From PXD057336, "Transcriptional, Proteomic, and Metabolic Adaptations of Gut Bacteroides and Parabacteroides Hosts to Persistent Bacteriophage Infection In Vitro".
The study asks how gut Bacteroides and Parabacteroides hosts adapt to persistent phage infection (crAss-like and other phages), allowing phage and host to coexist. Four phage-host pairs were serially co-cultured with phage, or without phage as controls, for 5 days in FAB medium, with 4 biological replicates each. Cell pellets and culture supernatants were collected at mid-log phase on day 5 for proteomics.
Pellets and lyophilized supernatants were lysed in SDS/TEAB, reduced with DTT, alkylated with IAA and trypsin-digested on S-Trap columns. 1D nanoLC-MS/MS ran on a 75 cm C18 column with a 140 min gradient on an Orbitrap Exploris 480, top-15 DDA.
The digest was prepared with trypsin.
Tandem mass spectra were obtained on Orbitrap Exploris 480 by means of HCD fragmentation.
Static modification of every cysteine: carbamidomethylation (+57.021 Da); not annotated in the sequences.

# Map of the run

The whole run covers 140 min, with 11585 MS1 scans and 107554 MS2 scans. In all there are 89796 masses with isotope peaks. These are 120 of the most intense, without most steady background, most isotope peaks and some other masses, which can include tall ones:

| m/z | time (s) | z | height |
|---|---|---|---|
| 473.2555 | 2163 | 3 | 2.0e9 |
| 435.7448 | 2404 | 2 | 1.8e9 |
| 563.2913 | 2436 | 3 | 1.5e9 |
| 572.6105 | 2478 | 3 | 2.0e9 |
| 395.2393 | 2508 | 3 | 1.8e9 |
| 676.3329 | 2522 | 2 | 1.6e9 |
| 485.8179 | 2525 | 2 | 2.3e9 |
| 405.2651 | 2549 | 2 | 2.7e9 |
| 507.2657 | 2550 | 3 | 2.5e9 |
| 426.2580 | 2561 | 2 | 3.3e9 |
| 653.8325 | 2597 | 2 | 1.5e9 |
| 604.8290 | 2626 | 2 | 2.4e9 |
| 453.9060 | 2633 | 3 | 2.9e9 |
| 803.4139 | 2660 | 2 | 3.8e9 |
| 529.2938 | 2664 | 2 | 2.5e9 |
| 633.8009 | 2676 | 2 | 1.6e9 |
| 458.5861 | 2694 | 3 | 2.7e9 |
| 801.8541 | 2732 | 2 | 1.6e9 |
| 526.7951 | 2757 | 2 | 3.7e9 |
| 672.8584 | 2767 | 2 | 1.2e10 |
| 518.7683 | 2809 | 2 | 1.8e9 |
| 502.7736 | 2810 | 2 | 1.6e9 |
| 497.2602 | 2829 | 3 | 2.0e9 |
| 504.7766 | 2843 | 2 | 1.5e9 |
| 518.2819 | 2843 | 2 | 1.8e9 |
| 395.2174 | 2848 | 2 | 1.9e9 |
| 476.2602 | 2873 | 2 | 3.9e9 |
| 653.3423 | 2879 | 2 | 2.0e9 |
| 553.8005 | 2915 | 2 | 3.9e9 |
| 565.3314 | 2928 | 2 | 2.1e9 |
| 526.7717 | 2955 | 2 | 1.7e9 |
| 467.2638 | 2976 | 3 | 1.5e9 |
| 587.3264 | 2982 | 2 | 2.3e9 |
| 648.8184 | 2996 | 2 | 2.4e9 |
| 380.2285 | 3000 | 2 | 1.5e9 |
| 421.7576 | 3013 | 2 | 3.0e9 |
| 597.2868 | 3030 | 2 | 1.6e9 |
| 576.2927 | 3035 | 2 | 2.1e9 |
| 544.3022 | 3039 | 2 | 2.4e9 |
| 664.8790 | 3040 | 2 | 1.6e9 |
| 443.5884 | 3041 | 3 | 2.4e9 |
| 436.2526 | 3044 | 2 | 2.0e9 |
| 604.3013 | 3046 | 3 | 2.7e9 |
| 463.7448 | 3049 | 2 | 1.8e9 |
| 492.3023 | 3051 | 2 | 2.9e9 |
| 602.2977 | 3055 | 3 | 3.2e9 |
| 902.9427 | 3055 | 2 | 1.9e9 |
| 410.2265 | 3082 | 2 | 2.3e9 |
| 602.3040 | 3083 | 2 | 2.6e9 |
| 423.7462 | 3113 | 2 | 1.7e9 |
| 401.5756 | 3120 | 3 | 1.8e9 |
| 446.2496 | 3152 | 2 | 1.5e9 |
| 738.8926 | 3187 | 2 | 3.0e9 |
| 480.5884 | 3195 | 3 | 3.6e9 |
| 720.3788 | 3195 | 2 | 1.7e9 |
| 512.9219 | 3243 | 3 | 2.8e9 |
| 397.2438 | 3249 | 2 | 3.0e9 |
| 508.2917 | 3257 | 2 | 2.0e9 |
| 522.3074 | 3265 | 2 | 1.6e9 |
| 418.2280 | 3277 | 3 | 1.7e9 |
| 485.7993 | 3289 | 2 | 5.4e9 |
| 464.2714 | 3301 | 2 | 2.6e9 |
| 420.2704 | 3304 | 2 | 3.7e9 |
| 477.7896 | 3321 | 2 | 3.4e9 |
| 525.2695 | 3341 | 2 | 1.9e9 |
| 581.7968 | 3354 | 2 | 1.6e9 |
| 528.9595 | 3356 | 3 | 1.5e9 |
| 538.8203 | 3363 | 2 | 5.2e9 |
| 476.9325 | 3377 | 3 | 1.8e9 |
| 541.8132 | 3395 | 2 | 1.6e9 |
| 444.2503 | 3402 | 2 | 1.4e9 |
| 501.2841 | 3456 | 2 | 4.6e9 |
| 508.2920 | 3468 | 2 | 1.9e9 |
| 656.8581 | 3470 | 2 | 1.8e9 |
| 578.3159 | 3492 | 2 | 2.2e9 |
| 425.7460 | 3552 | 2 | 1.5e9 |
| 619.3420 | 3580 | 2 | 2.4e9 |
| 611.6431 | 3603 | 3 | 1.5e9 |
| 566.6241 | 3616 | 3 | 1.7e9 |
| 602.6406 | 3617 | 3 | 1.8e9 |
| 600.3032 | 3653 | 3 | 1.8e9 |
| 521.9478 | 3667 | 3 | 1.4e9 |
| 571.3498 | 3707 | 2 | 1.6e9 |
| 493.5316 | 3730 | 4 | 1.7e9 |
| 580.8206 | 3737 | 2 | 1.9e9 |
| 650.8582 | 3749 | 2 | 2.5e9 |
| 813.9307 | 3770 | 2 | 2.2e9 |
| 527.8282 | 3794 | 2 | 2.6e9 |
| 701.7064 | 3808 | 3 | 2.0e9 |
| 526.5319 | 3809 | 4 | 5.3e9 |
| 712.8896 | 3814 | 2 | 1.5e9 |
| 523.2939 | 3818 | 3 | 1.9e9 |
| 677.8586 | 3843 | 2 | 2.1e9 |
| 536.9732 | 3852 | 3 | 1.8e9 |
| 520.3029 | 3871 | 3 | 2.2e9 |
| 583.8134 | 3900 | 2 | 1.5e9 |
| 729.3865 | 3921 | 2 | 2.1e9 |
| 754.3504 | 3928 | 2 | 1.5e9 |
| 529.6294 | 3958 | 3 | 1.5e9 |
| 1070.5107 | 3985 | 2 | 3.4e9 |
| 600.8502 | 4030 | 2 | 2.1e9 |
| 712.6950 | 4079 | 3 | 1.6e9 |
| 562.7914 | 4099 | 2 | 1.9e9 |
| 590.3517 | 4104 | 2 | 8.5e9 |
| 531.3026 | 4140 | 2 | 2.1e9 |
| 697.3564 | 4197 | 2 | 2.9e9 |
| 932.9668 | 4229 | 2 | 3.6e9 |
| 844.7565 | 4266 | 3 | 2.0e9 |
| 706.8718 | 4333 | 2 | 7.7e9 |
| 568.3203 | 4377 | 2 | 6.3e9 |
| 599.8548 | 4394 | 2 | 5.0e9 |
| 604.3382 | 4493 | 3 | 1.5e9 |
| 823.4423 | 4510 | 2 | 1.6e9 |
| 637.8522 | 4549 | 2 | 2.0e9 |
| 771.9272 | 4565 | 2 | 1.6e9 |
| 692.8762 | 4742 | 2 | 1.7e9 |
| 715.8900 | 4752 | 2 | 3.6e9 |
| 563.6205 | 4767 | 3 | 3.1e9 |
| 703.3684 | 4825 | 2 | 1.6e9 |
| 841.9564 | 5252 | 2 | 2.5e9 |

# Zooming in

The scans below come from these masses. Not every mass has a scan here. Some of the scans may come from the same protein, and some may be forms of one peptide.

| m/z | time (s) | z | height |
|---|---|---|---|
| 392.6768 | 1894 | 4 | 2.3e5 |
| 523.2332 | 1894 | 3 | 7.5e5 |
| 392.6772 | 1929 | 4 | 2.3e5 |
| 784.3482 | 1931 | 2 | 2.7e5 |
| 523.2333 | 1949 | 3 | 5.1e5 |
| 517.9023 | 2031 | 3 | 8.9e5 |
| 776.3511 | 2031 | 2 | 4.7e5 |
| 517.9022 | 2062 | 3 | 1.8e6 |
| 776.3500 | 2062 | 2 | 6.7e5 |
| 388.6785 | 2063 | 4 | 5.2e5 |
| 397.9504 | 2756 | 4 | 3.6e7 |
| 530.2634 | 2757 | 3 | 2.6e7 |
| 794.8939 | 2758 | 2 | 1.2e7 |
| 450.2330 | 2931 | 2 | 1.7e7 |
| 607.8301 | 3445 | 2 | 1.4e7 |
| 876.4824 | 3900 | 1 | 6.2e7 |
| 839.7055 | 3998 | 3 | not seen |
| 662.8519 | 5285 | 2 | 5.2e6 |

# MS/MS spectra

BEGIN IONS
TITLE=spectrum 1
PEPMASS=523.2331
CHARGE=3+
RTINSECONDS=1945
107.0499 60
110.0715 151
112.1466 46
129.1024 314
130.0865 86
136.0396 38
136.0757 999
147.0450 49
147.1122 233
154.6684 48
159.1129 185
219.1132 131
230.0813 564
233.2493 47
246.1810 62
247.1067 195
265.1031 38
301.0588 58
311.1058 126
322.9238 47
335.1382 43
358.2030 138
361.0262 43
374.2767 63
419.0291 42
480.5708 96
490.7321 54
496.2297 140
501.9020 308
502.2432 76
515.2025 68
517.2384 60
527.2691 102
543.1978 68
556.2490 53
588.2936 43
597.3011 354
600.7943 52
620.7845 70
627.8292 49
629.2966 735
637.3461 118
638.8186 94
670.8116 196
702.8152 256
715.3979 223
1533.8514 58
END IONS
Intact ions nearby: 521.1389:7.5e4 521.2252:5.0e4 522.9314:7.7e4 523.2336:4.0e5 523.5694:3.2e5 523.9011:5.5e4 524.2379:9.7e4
Leading candidate: YM(ox)GM(ox)SNHPEDKVK, probability 0.99
Protein: Glycosyl transferase (DWX27_22695, A0AAQ0LIY0, Bacteroides intestinalis)
Fragment annotation: 110.0715 = imm. H; 129.1024 = y1-H2O; 130.0865 = y1-NH3; 136.0757 = imm. Y; 147.1122 = y1; 246.1810 = y2; 247.1067 = b2-CH4SO; 311.1058 = b2; 358.2030 = y6(2+); 374.2767 = y3; 501.9020 = prec-CH4SO(3+); 527.2691 = y9(2+); 597.3011 = y11-CH4SO(2+); 620.7845 = y11-NH3(2+); 629.2966 = y11(2+); 670.8116 = y12-CH4SO(2+); 702.8152 = y12(2+); 715.3979 = y6

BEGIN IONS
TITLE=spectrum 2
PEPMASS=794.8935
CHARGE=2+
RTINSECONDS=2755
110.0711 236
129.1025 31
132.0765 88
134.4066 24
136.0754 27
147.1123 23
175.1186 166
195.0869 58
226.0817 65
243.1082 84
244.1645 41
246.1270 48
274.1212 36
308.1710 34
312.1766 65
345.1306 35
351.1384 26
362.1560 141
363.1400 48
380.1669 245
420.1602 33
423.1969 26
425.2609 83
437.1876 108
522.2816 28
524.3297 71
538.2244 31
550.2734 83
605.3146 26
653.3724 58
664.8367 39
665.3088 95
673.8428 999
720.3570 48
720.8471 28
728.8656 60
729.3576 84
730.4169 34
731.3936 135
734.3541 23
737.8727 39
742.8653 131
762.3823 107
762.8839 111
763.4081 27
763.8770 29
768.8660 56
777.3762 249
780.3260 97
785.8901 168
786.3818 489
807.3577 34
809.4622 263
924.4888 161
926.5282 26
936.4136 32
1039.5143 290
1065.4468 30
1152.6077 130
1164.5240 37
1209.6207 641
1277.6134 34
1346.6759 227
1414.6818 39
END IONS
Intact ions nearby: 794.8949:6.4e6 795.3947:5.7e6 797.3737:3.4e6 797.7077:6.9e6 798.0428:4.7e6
Leading candidate: NQHGIDDGVEVLHR, probability 0.99
Protein: Glycosyl transferase (DWX27_22695, A0AAQ0LIY0, Bacteroides intestinalis)
Fragment annotation: 110.0711 = imm. H; 175.1186 = y1; 195.0869 = int. HG; 226.0817 = b2-NH3; 243.1082 = b2; 308.1710 = int. HGI; 312.1766 = y2; 362.1560 = b3-H2O; 363.1400 = b3-NH3; 380.1669 = b3; 420.1602 = b4-NH3; 423.1969 = int. HGID; 425.2609 = y3; 437.1876 = b4; 522.2816 = a5; 524.3297 = y4; 550.2734 = b5; 605.3146 = y11(2+); 653.3724 = y5; 664.8367 = y12-H2O(2+); 673.8428 = y12(2+); 728.8656 = y13-H2O(2+); 729.3576 = y13-NH3(2+); 737.8727 = y13(2+); 780.3260 = b7; 785.8901 = prec-H2O(2+); 786.3818 = prec-NH3(2+); 809.4622 = y7; 924.4888 = y8; 936.4136 = b9; 1039.5143 = y9; 1152.6077 = y10; 1164.5240 = b11; 1209.6207 = y11; 1277.6134 = b12; 1346.6759 = y12; 1414.6818 = b13

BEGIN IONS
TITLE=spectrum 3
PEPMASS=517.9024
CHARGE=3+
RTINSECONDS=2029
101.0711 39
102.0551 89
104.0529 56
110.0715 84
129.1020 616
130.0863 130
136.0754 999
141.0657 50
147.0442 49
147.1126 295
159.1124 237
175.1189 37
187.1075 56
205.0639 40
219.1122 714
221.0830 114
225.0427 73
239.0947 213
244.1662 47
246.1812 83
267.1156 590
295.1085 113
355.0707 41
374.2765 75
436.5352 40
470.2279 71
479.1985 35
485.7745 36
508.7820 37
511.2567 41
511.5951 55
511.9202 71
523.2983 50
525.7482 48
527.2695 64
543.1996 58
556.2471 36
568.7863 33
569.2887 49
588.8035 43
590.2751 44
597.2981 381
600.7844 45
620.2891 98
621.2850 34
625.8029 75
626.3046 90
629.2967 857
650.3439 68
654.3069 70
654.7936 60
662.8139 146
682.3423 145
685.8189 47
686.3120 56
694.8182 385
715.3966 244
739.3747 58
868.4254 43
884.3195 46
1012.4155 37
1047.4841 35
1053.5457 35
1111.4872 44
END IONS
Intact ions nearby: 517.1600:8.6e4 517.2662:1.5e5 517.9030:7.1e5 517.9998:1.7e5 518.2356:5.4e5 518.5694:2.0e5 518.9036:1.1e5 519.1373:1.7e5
Compared with scan 1, the neutral mass is about 15.99 Da lighter. The peaks in common include that scan's y1, y2, y3, y6, y9(2+) and y11(2+). Shifted by that mass, divided by the ion's charge: that scan's b2 to 295.1085, y12(2+) to 694.8182.
Leading candidate: YMGM(ox)SNHPEDKVK, probability 0.99
Protein: Glycosyl transferase (DWX27_22695, A0AAQ0LIY0, Bacteroides intestinalis)
Fragment annotation: 102.0551 = imm. E; 104.0529 = imm. M; 110.0715 = imm. H; 129.1020 = y1-H2O; 130.0863 = y1-NH3; 136.0754 = imm. Y; 147.1126 = y1; 205.0639 = int. GM(ox); 246.1812 = y2; 267.1156 = a2; 295.1085 = b2; 374.2765 = y3; 470.2279 = int. PEDK; 527.2695 = y9(2+); 568.7863 = y10-CH4SO(2+); 569.2887 = int. PEDKV; 597.2981 = y11-CH4SO(2+); 600.7844 = y10(2+); 620.2891 = y11-H2O(2+); 629.2967 = y11(2+); 662.8139 = y12-CH4SO(2+); 685.8189 = y12-H2O(2+); 686.3120 = y12-NH3(2+); 694.8182 = y12(2+); 715.3966 = y6

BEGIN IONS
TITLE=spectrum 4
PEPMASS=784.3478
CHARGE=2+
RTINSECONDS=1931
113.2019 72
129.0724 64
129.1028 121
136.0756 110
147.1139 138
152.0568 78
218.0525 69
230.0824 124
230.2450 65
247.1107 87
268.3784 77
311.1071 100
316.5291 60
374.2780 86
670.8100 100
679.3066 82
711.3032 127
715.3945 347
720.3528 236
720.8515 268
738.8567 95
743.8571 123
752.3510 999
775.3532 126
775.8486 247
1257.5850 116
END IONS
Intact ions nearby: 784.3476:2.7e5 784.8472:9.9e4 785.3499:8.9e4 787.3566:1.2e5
Same neutral mass as scan 1, in a different charge state and at about the same time. The peaks in common include scan 1's b2, y1, y3 and y6.
Leading candidate: YM(ox)GM(ox)SNHPEDKVK, probability 0.90
Protein: Glycosyl transferase (DWX27_22695, A0AAQ0LIY0, Bacteroides intestinalis)
Fragment annotation: 129.1028 = y1-H2O; 136.0756 = imm. Y; 147.1139 = y1; 247.1107 = b2-CH4SO; 311.1071 = b2; 374.2780 = y3; 711.3032 = b12(2+); 715.3945 = y6; 752.3510 = prec-CH4SO(2+); 775.3532 = prec-H2O(2+); 775.8486 = prec-NH3(2+); 1257.5850 = y11

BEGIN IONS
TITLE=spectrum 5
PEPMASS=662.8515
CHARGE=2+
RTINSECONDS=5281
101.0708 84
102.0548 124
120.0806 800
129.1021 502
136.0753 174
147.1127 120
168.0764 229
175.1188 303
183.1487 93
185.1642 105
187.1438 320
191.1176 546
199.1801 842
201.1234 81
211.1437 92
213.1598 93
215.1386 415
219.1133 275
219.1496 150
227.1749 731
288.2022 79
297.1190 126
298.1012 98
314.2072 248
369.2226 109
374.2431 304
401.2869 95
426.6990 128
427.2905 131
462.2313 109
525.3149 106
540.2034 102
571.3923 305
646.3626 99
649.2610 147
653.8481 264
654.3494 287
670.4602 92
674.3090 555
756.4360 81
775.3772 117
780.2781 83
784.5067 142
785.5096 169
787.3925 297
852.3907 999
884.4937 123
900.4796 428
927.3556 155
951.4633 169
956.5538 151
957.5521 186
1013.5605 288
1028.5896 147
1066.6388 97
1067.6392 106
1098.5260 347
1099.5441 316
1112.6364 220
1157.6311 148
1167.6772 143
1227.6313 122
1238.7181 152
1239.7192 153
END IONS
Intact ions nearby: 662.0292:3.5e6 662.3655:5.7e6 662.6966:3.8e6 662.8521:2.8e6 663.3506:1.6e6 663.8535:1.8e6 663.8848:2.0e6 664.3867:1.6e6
Leading candidate: IIFVPCYLDGK, probability 0.90
Protein: Glycosyl transferase (DWX27_22695, A0AAQ0LIY0, Bacteroides intestinalis)
Fragment annotation: 120.0806 = imm. F; 129.1021 = y1-H2O; 136.0753 = imm. Y; 147.1127 = y1; 199.1801 = a2; 227.1749 = b2; 374.2431 = b3; 426.6990 = y7(2+); 649.2610 = int. PCYLD; 653.8481 = prec-H2O(2+); 654.3494 = prec-H2O(2+)+i; 852.3907 = y7; 951.4633 = y8; 1098.5260 = y9

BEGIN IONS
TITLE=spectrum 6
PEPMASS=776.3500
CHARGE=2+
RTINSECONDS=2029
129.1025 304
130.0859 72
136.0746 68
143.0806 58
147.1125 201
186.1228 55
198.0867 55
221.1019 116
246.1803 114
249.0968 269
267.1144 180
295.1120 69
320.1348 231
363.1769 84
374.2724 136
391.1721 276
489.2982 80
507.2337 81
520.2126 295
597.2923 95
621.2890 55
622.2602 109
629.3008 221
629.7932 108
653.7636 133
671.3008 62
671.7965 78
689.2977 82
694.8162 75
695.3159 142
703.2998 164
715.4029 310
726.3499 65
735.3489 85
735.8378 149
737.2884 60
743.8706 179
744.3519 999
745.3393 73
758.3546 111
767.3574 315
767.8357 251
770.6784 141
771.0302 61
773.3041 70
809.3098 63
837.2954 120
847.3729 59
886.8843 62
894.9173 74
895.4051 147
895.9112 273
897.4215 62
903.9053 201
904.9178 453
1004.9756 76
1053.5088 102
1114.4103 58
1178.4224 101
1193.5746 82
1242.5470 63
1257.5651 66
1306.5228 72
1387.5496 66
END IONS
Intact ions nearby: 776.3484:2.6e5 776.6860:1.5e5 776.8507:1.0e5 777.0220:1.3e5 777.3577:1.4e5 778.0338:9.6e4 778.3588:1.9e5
The same neutral mass as scan 3, at another charge and at about the same time. Shared peaks include that scan's b2, y1, y2, y3, y6, y11(2+) and y12(2+).
Leading candidate: YMGM(ox)SNHPEDKVK, probability 0.99
Protein: Glycosyl transferase (DWX27_22695, A0AAQ0LIY0, Bacteroides intestinalis)
Fragment annotation: 129.1025 = y1-H2O; 130.0859 = y1-NH3; 136.0746 = imm. Y; 147.1125 = y1; 246.1803 = y2; 267.1144 = a2; 295.1120 = b2; 374.2724 = y3; 489.2982 = y4; 629.3008 = y11(2+); 653.7636 = b11(2+); 694.8162 = y12(2+); 703.2998 = b12(2+); 715.4029 = y6; 744.3519 = prec-CH4SO(2+); 767.3574 = prec-H2O(2+); 767.8357 = prec-NH3(2+); 773.3041 = b7-CH4SO; 809.3098 = a7; 837.2954 = b7; 1178.4224 = b10; 1257.5651 = y11; 1306.5228 = b11; 1387.5496 = b12-H2O

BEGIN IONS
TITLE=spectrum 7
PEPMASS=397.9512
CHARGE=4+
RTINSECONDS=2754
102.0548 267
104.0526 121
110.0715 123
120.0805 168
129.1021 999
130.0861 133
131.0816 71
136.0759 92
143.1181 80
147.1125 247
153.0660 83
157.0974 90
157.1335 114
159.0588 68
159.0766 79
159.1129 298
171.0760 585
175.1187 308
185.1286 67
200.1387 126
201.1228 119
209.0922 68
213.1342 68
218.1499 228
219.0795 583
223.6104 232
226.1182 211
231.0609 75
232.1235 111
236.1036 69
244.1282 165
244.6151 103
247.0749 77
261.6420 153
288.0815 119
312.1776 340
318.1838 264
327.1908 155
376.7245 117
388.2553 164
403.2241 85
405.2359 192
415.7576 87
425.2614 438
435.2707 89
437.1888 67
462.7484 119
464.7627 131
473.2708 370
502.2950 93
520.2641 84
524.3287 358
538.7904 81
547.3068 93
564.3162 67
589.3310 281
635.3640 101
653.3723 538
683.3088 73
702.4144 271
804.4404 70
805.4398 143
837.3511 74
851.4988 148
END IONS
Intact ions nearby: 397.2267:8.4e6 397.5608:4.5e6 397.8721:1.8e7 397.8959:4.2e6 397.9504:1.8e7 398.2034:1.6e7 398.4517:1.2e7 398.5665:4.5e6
The same neutral mass as scan 2, at another charge and at about the same time. Recurring here: that scan's b4, y1, y2, y3, y4 and y5.
Leading candidate: NQHGIDDGVEVLHR, probability 0.99
Protein: Glycosyl transferase (DWX27_22695, A0AAQ0LIY0, Bacteroides intestinalis)
Fragment annotation: 102.0548 = imm. E; 110.0715 = imm. H; 175.1187 = y1; 213.1342 = y3(2+); 288.0815 = int. DDG; 312.1776 = y2; 318.1838 = y5-H2O(2+); 327.1908 = y5(2+); 376.7245 = y6(2+); 405.2359 = y7(2+); 425.2614 = y3; 437.1888 = b4; 462.7484 = y8(2+); 520.2641 = y9(2+); 524.3287 = y4; 635.3640 = y5-H2O; 653.3723 = y5; 837.3511 = b8
Probably mixed in: DMDKLSNGLAK, 3+, precursor 397.87. Ions: 147.1125 = y1; 218.1499 = y2; 247.0749 = b2; 388.2553 = y4; 502.2950 = y5; 589.3310 = y6; 702.4144 = y7

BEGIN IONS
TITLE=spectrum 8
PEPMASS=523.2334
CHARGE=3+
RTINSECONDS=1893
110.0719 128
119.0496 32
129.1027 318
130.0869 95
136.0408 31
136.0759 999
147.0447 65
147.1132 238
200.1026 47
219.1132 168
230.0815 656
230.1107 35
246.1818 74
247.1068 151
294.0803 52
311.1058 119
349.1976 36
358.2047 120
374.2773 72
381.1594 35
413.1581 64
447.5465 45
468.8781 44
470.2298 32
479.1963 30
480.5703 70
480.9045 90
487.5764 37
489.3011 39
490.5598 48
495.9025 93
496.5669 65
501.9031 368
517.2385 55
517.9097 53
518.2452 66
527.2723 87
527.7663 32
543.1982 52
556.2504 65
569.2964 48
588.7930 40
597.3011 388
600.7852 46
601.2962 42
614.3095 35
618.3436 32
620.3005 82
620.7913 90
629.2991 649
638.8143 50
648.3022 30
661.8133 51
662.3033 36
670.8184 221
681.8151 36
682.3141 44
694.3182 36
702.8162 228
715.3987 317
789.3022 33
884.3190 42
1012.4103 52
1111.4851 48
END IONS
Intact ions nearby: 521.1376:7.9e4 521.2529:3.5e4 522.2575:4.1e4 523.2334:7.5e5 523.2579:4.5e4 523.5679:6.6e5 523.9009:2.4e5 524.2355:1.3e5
The same precursor as scan 1. The peaks in common include that scan's y1, y2, y3, y6, y6(2+), y9(2+), y11(2+) and y12(2+).
Leading candidate: YM(ox)GM(ox)SNHPEDKVK, probability 0.99
Protein: Glycosyl transferase (DWX27_22695, A0AAQ0LIY0, Bacteroides intestinalis)
Fragment annotation: 110.0719 = imm. H; 129.1027 = y1-H2O; 130.0869 = y1-NH3; 136.0759 = imm. Y; 147.1132 = y1; 246.1818 = y2; 247.1068 = b2-CH4SO; 311.1058 = b2; 349.1976 = y6-H2O(2+); 358.2047 = y6(2+); 374.2773 = y3; 468.8781 = y12(3+); 489.3011 = y4; 501.9031 = prec-CH4SO(3+); 517.2385 = prec-H2O(3+); 527.2723 = y9(2+); 569.2964 = int. PEDKV; 597.3011 = y11-CH4SO(2+); 600.7852 = y10(2+); 618.3436 = y5; 620.3005 = y11-H2O(2+); 620.7913 = y11-NH3(2+); 629.2991 = y11(2+); 670.8184 = y12-CH4SO(2+); 702.8162 = y12(2+); 715.3987 = y6; 789.3022 = b7-CH4SO

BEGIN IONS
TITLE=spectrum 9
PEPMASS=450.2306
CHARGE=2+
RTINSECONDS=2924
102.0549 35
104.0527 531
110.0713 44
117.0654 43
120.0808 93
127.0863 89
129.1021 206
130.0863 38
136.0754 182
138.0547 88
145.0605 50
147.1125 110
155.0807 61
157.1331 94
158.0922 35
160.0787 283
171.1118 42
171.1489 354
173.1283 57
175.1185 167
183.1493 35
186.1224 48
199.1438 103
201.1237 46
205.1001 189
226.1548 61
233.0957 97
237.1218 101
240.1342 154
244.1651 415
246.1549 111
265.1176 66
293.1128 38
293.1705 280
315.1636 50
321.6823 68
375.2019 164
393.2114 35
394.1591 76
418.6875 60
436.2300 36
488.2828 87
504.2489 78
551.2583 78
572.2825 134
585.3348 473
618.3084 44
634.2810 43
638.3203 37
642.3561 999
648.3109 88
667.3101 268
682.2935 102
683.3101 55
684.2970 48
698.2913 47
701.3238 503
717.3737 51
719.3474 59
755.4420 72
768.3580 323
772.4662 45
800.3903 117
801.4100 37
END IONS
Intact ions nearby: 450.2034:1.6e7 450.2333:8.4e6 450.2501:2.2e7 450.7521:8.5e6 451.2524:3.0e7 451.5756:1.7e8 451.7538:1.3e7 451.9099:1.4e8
Leading candidate: VVESFYR, probability 0.75
Protein: Glycosyl transferase (DWX27_22695, A0AAQ0LIY0, Bacteroides intestinalis), if the peptide is right
Fragment annotation: 102.0549 = imm. E; 120.0808 = imm. F; 136.0754 = imm. Y; 158.0922 = y1-NH3; 171.1489 = a2; 175.1185 = y1; 199.1438 = b2; 572.2825 = y4; 683.3101 = y5-H2O; 684.2970 = y5-NH3; 701.3238 = y5; 800.3903 = y6
Probably mixed in: GSIGPLEAR, 2+, precursor 450.25. Ions: 145.0605 = b2; 246.1549 = y2; 315.1636 = b4; 488.2828 = y4; 585.3348 = y5; 642.3561 = y6; 755.4420 = y7

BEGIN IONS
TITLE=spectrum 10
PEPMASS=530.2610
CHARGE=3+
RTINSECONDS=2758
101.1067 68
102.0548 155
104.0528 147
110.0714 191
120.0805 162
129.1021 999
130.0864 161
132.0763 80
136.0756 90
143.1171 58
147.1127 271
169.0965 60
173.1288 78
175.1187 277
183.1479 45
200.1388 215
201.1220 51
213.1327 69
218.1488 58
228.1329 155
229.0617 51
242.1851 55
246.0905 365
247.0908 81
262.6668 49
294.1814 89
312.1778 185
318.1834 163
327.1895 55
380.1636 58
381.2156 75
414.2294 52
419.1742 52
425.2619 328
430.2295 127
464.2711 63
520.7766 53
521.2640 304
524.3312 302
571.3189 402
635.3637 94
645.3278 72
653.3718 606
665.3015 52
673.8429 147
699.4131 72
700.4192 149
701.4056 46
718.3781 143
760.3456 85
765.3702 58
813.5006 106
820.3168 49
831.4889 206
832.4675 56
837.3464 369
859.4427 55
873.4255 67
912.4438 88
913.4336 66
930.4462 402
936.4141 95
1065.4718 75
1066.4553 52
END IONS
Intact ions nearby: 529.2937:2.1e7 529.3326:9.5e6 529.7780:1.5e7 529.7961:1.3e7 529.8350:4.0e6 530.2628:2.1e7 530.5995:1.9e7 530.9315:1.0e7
Same neutral mass as scan 2, in a different charge state and at about the same time. Recurring here: scan 2's b3, b9, y1, y2, y3, y4, y5 and y12(2+).
Leading candidate: NQHGIDDGVEVLHR, probability 0.90
Protein: Glycosyl transferase (DWX27_22695, A0AAQ0LIY0, Bacteroides intestinalis)
Fragment annotation: 102.0548 = imm. E; 110.0714 = imm. H; 175.1187 = y1; 213.1327 = y3(2+); 262.6668 = y4(2+); 312.1778 = y2; 318.1834 = y5-H2O(2+); 327.1895 = y5(2+); 380.1636 = b3; 419.1742 = b8(2+); 425.2619 = y3; 524.3312 = y4; 635.3637 = y5-H2O; 653.3718 = y5; 665.3015 = b6; 673.8429 = y12(2+); 820.3168 = b8-NH3; 837.3464 = b8; 936.4141 = b9
Probably mixed in: KGLDTYSFK, 2+, precursor 529.78. Ions: 147.1127 = y1; 294.1814 = y2; 381.2156 = y3; 645.3278 = y5; 760.3456 = y6; 912.4438 = b8

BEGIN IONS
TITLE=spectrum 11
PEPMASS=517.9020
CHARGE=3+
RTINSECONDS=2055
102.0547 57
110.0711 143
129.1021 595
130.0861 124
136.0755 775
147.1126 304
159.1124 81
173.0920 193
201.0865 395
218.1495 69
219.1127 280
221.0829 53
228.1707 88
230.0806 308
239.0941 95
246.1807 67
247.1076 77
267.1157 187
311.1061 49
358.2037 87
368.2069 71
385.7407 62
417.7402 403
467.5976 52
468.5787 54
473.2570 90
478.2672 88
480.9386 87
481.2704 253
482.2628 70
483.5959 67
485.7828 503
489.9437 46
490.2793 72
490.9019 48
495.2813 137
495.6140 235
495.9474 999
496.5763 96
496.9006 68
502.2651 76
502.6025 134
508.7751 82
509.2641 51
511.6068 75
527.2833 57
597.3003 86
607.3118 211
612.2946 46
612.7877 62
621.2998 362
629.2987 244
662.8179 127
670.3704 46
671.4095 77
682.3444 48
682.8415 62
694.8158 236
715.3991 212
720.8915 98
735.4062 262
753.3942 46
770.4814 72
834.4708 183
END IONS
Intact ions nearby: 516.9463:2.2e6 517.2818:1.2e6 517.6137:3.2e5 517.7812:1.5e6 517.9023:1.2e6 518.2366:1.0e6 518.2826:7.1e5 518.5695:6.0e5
The same precursor as scan 3 and at about the same time. A modification may sit on another residue here, which would move the fragments between the two sites. Shared peaks include scan 3's y1, y2, y6 and y12(2+).
Leading candidate: YM(ox)GMSNHPEDKVK, probability 0.85; else YMGM(ox)SNHPEDKVK, probability 0.05
Protein: Glycosyl transferase (DWX27_22695, A0AAQ0LIY0, Bacteroides intestinalis)
Fragment annotation, assuming the first: 102.0547 = imm. E; 110.0711 = imm. H; 129.1021 = y1-H2O; 130.0861 = y1-NH3; 136.0755 = imm. Y; 147.1126 = y1; 228.1707 = y2-H2O; 246.1807 = y2; 247.1076 = b2-CH4SO; 311.1061 = b2; 358.2037 = y6(2+); 612.2946 = y11-H2O(2+); 612.7877 = y11-NH3(2+); 621.2998 = y11(2+); 662.8179 = y12-CH4SO(2+); 694.8158 = y12(2+); 715.3991 = y6
Probably mixed in: AEVKELM(ox)AK, 2+, precursor 517.78. Ions: 201.0865 = b2; 218.1495 = y2; 478.2672 = y4; 607.3118 = y5; 735.4062 = y6; 834.4708 = y7

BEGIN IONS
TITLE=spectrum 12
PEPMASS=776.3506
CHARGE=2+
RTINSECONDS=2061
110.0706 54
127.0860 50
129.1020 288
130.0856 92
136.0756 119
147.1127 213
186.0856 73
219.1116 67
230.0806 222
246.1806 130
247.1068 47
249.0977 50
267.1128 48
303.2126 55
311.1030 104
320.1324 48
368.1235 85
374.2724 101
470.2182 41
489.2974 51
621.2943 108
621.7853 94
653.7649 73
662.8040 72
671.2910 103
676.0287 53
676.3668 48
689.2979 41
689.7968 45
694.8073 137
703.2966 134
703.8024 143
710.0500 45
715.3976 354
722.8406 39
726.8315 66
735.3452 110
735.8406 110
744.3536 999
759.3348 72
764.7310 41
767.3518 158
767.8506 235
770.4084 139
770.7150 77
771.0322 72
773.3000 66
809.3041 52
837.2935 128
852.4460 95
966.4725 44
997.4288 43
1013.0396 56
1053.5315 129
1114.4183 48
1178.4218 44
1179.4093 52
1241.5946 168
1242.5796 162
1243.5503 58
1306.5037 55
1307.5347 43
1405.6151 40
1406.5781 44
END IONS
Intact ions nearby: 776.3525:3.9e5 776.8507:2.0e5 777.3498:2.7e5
The same precursor as scan 6. A modification may sit on another residue here, which would move the fragments between the two sites. Shared peaks include scan 6's b11(2+), b12(2+), y1, y2, y3, y4, y6 and y12(2+).
Leading candidate: YM(ox)GMSNHPEDKVK, probability 0.99
Protein: Glycosyl transferase (DWX27_22695, A0AAQ0LIY0, Bacteroides intestinalis)
Fragment annotation: 110.0706 = imm. H; 129.1020 = y1-H2O; 130.0856 = y1-NH3; 136.0756 = imm. Y; 147.1127 = y1; 246.1806 = y2; 247.1068 = b2-CH4SO; 311.1030 = b2; 368.1235 = b3; 374.2724 = y3; 470.2182 = int. PEDK; 489.2974 = y4; 621.2943 = y11(2+); 653.7649 = b11(2+); 694.8073 = y12(2+); 703.2966 = b12(2+); 703.8024 = b12(2+)+i; 715.3976 = y6; 767.3518 = prec-H2O(2+); 767.8506 = prec-NH3(2+); 773.3000 = b7-CH4SO; 809.3041 = a7; 837.2935 = b7; 852.4460 = y7; 1053.5315 = y9; 1114.4183 = b10-CH4SO; 1178.4218 = b10; 1241.5946 = y11; 1306.5037 = b11; 1405.6151 = b12

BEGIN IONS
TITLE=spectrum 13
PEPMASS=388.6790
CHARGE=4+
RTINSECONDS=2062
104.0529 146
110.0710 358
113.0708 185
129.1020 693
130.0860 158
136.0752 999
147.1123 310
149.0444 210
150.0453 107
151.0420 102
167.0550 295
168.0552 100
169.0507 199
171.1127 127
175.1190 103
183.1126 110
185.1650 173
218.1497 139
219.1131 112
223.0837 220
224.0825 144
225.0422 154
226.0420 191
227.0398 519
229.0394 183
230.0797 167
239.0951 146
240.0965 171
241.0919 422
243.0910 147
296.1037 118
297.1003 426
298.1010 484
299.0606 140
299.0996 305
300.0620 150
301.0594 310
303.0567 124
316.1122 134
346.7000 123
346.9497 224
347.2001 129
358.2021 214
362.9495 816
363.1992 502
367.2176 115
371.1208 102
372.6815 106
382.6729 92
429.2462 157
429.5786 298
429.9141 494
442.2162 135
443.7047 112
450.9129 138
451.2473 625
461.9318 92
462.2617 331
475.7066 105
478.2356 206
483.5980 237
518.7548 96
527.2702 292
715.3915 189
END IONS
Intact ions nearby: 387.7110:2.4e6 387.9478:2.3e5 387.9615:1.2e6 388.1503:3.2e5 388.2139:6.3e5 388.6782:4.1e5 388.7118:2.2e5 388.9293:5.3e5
Same neutral mass as scan 3, at another charge. Recurring here: scan 3's y1, y6 and y9(2+).
Leading candidate: YMGM(ox)SNHPEDKVK, probability 0.55; else YM(ox)GMSNHPEDKVK, probability 0.35
Protein: Glycosyl transferase (DWX27_22695, A0AAQ0LIY0, Bacteroides intestinalis)
Fragment annotation, assuming the first: 104.0529 = imm. M; 110.0710 = imm. H; 129.1020 = y1-H2O; 130.0860 = y1-NH3; 136.0752 = imm. Y; 147.1123 = y1; 358.2021 = y6(2+); 372.6815 = prec-CH4SO(4+); 518.7548 = y9-NH3(2+); 527.2702 = y9(2+); 715.3915 = y6

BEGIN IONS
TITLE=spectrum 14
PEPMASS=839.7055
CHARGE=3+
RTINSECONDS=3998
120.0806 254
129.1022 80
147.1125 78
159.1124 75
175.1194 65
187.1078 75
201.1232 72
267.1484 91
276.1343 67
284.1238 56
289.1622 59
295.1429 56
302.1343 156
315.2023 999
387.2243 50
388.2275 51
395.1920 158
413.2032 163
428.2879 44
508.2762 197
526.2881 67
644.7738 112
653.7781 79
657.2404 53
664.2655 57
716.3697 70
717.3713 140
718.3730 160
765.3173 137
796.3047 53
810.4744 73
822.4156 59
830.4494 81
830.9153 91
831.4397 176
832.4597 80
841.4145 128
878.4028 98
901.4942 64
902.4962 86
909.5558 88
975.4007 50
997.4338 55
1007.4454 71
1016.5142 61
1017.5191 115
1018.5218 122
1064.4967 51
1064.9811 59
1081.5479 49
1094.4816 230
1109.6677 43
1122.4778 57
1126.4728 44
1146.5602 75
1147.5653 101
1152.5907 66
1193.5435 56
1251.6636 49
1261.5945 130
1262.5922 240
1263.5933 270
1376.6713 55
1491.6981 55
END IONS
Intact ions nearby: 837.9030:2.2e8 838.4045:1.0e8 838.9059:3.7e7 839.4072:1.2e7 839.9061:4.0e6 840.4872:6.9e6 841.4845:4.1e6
Leading candidate: QTAHYVDCFTTVSEITNNECK, probability 0.90
Protein: Glycosyl transferase (DWX27_22695, A0AAQ0LIY0, Bacteroides intestinalis)
Fragment annotation: 120.0806 = imm. F; 129.1022 = y1-H2O; 147.1125 = y1; 284.1238 = b3-NH3; 653.7781 = b11-H2O(2+); 664.2655 = y5; 765.3173 = y6; 878.4028 = y7; 975.4007 = b8; 1007.4454 = y8; 1094.4816 = y9; 1122.4778 = b9; 1193.5435 = y10

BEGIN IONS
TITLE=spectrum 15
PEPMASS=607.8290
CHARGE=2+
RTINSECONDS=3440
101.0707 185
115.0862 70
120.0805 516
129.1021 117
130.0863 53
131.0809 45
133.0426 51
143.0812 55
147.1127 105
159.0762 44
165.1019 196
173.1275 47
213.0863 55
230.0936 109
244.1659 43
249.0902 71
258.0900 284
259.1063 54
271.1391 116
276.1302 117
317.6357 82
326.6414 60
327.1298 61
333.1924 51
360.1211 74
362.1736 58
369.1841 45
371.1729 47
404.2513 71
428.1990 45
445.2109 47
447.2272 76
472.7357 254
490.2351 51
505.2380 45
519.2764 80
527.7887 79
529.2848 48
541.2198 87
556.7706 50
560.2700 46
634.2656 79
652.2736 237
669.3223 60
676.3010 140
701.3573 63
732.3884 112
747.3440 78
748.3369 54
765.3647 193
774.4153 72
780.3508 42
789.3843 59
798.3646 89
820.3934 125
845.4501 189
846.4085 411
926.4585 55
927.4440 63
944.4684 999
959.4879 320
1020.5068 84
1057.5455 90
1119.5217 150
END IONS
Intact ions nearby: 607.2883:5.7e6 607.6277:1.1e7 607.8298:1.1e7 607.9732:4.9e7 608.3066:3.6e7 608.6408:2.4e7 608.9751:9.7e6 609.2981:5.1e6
Leading candidate: AAQVAEQALWK, probability 0.90
Protein: Glycosyl transferase (DWX27_22695, A0AAQ0LIY0, Bacteroides intestinalis)
Fragment annotation: 101.0707 = imm. Q; 115.0862 = a2; 129.1021 = y1-H2O; 130.0863 = y1-NH3; 143.0812 = b2; 147.1127 = y1; 271.1391 = b3; 333.1924 = y2; 527.7887 = y9-H2O(2+); 774.4153 = y6; 845.4501 = y7
Probably mixed in: FQQTM(ox)ILPDNVDKEK, 3+, precursor 607.97. Ions: 404.2513 = y3; 505.2380 = b4; 519.2764 = y4; 652.2736 = b5; 732.3884 = y6; 944.4684 = y8; 1057.5455 = y9

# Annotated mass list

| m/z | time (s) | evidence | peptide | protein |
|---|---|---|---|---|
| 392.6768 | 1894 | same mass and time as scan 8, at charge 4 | YM(ox)GM(ox)SNHPEDKVK | Glycosyl transferase (A0AAQ0LIY0) |
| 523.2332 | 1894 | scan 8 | YM(ox)GM(ox)SNHPEDKVK | Glycosyl transferase (A0AAQ0LIY0) |
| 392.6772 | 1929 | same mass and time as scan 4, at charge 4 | YM(ox)GM(ox)SNHPEDKVK | Glycosyl transferase (A0AAQ0LIY0) |
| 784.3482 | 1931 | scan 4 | YM(ox)GM(ox)SNHPEDKVK | Glycosyl transferase (A0AAQ0LIY0) |
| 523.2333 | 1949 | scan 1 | YM(ox)GM(ox)SNHPEDKVK | Glycosyl transferase (A0AAQ0LIY0) |
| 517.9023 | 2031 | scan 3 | YMGM(ox)SNHPEDKVK | Glycosyl transferase (A0AAQ0LIY0) |
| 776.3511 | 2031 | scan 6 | YMGM(ox)SNHPEDKVK | Glycosyl transferase (A0AAQ0LIY0) |
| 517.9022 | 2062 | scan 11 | YM(ox)GMSNHPEDKVK (site uncertain) | Glycosyl transferase (A0AAQ0LIY0) |
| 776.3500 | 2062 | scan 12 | YM(ox)GMSNHPEDKVK | Glycosyl transferase (A0AAQ0LIY0) |
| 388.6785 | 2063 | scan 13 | YMGM(ox)SNHPEDKVK (site uncertain) | Glycosyl transferase (A0AAQ0LIY0) |
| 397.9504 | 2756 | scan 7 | NQHGIDDGVEVLHR | Glycosyl transferase (A0AAQ0LIY0) |
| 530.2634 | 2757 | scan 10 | NQHGIDDGVEVLHR | Glycosyl transferase (A0AAQ0LIY0) |
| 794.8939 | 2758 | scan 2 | NQHGIDDGVEVLHR | Glycosyl transferase (A0AAQ0LIY0) |
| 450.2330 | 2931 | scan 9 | VVESFYR (uncertain) | Glycosyl transferase (A0AAQ0LIY0), if the peptide is right |
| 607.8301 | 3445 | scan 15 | AAQVAEQALWK | Glycosyl transferase (A0AAQ0LIY0) |
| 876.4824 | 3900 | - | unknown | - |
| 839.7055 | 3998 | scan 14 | QTAHYVDCFTTVSEITNNECK | Glycosyl transferase (A0AAQ0LIY0) |
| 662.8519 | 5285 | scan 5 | IIFVPCYLDGK | Glycosyl transferase (A0AAQ0LIY0) |

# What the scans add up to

- Scans 1, 2, 3, 4, 5, 6, 7, 8, 10, 11, 12, 13, 14 and 15: 5 peptides of Glycosyl transferase (DWX27_22695, A0AAQ0LIY0, Bacteroides intestinalis). These scans cover residues 229-249, 392-415, 473-486 and 520-530 of its 553 residues. Scan 9 may belong here too.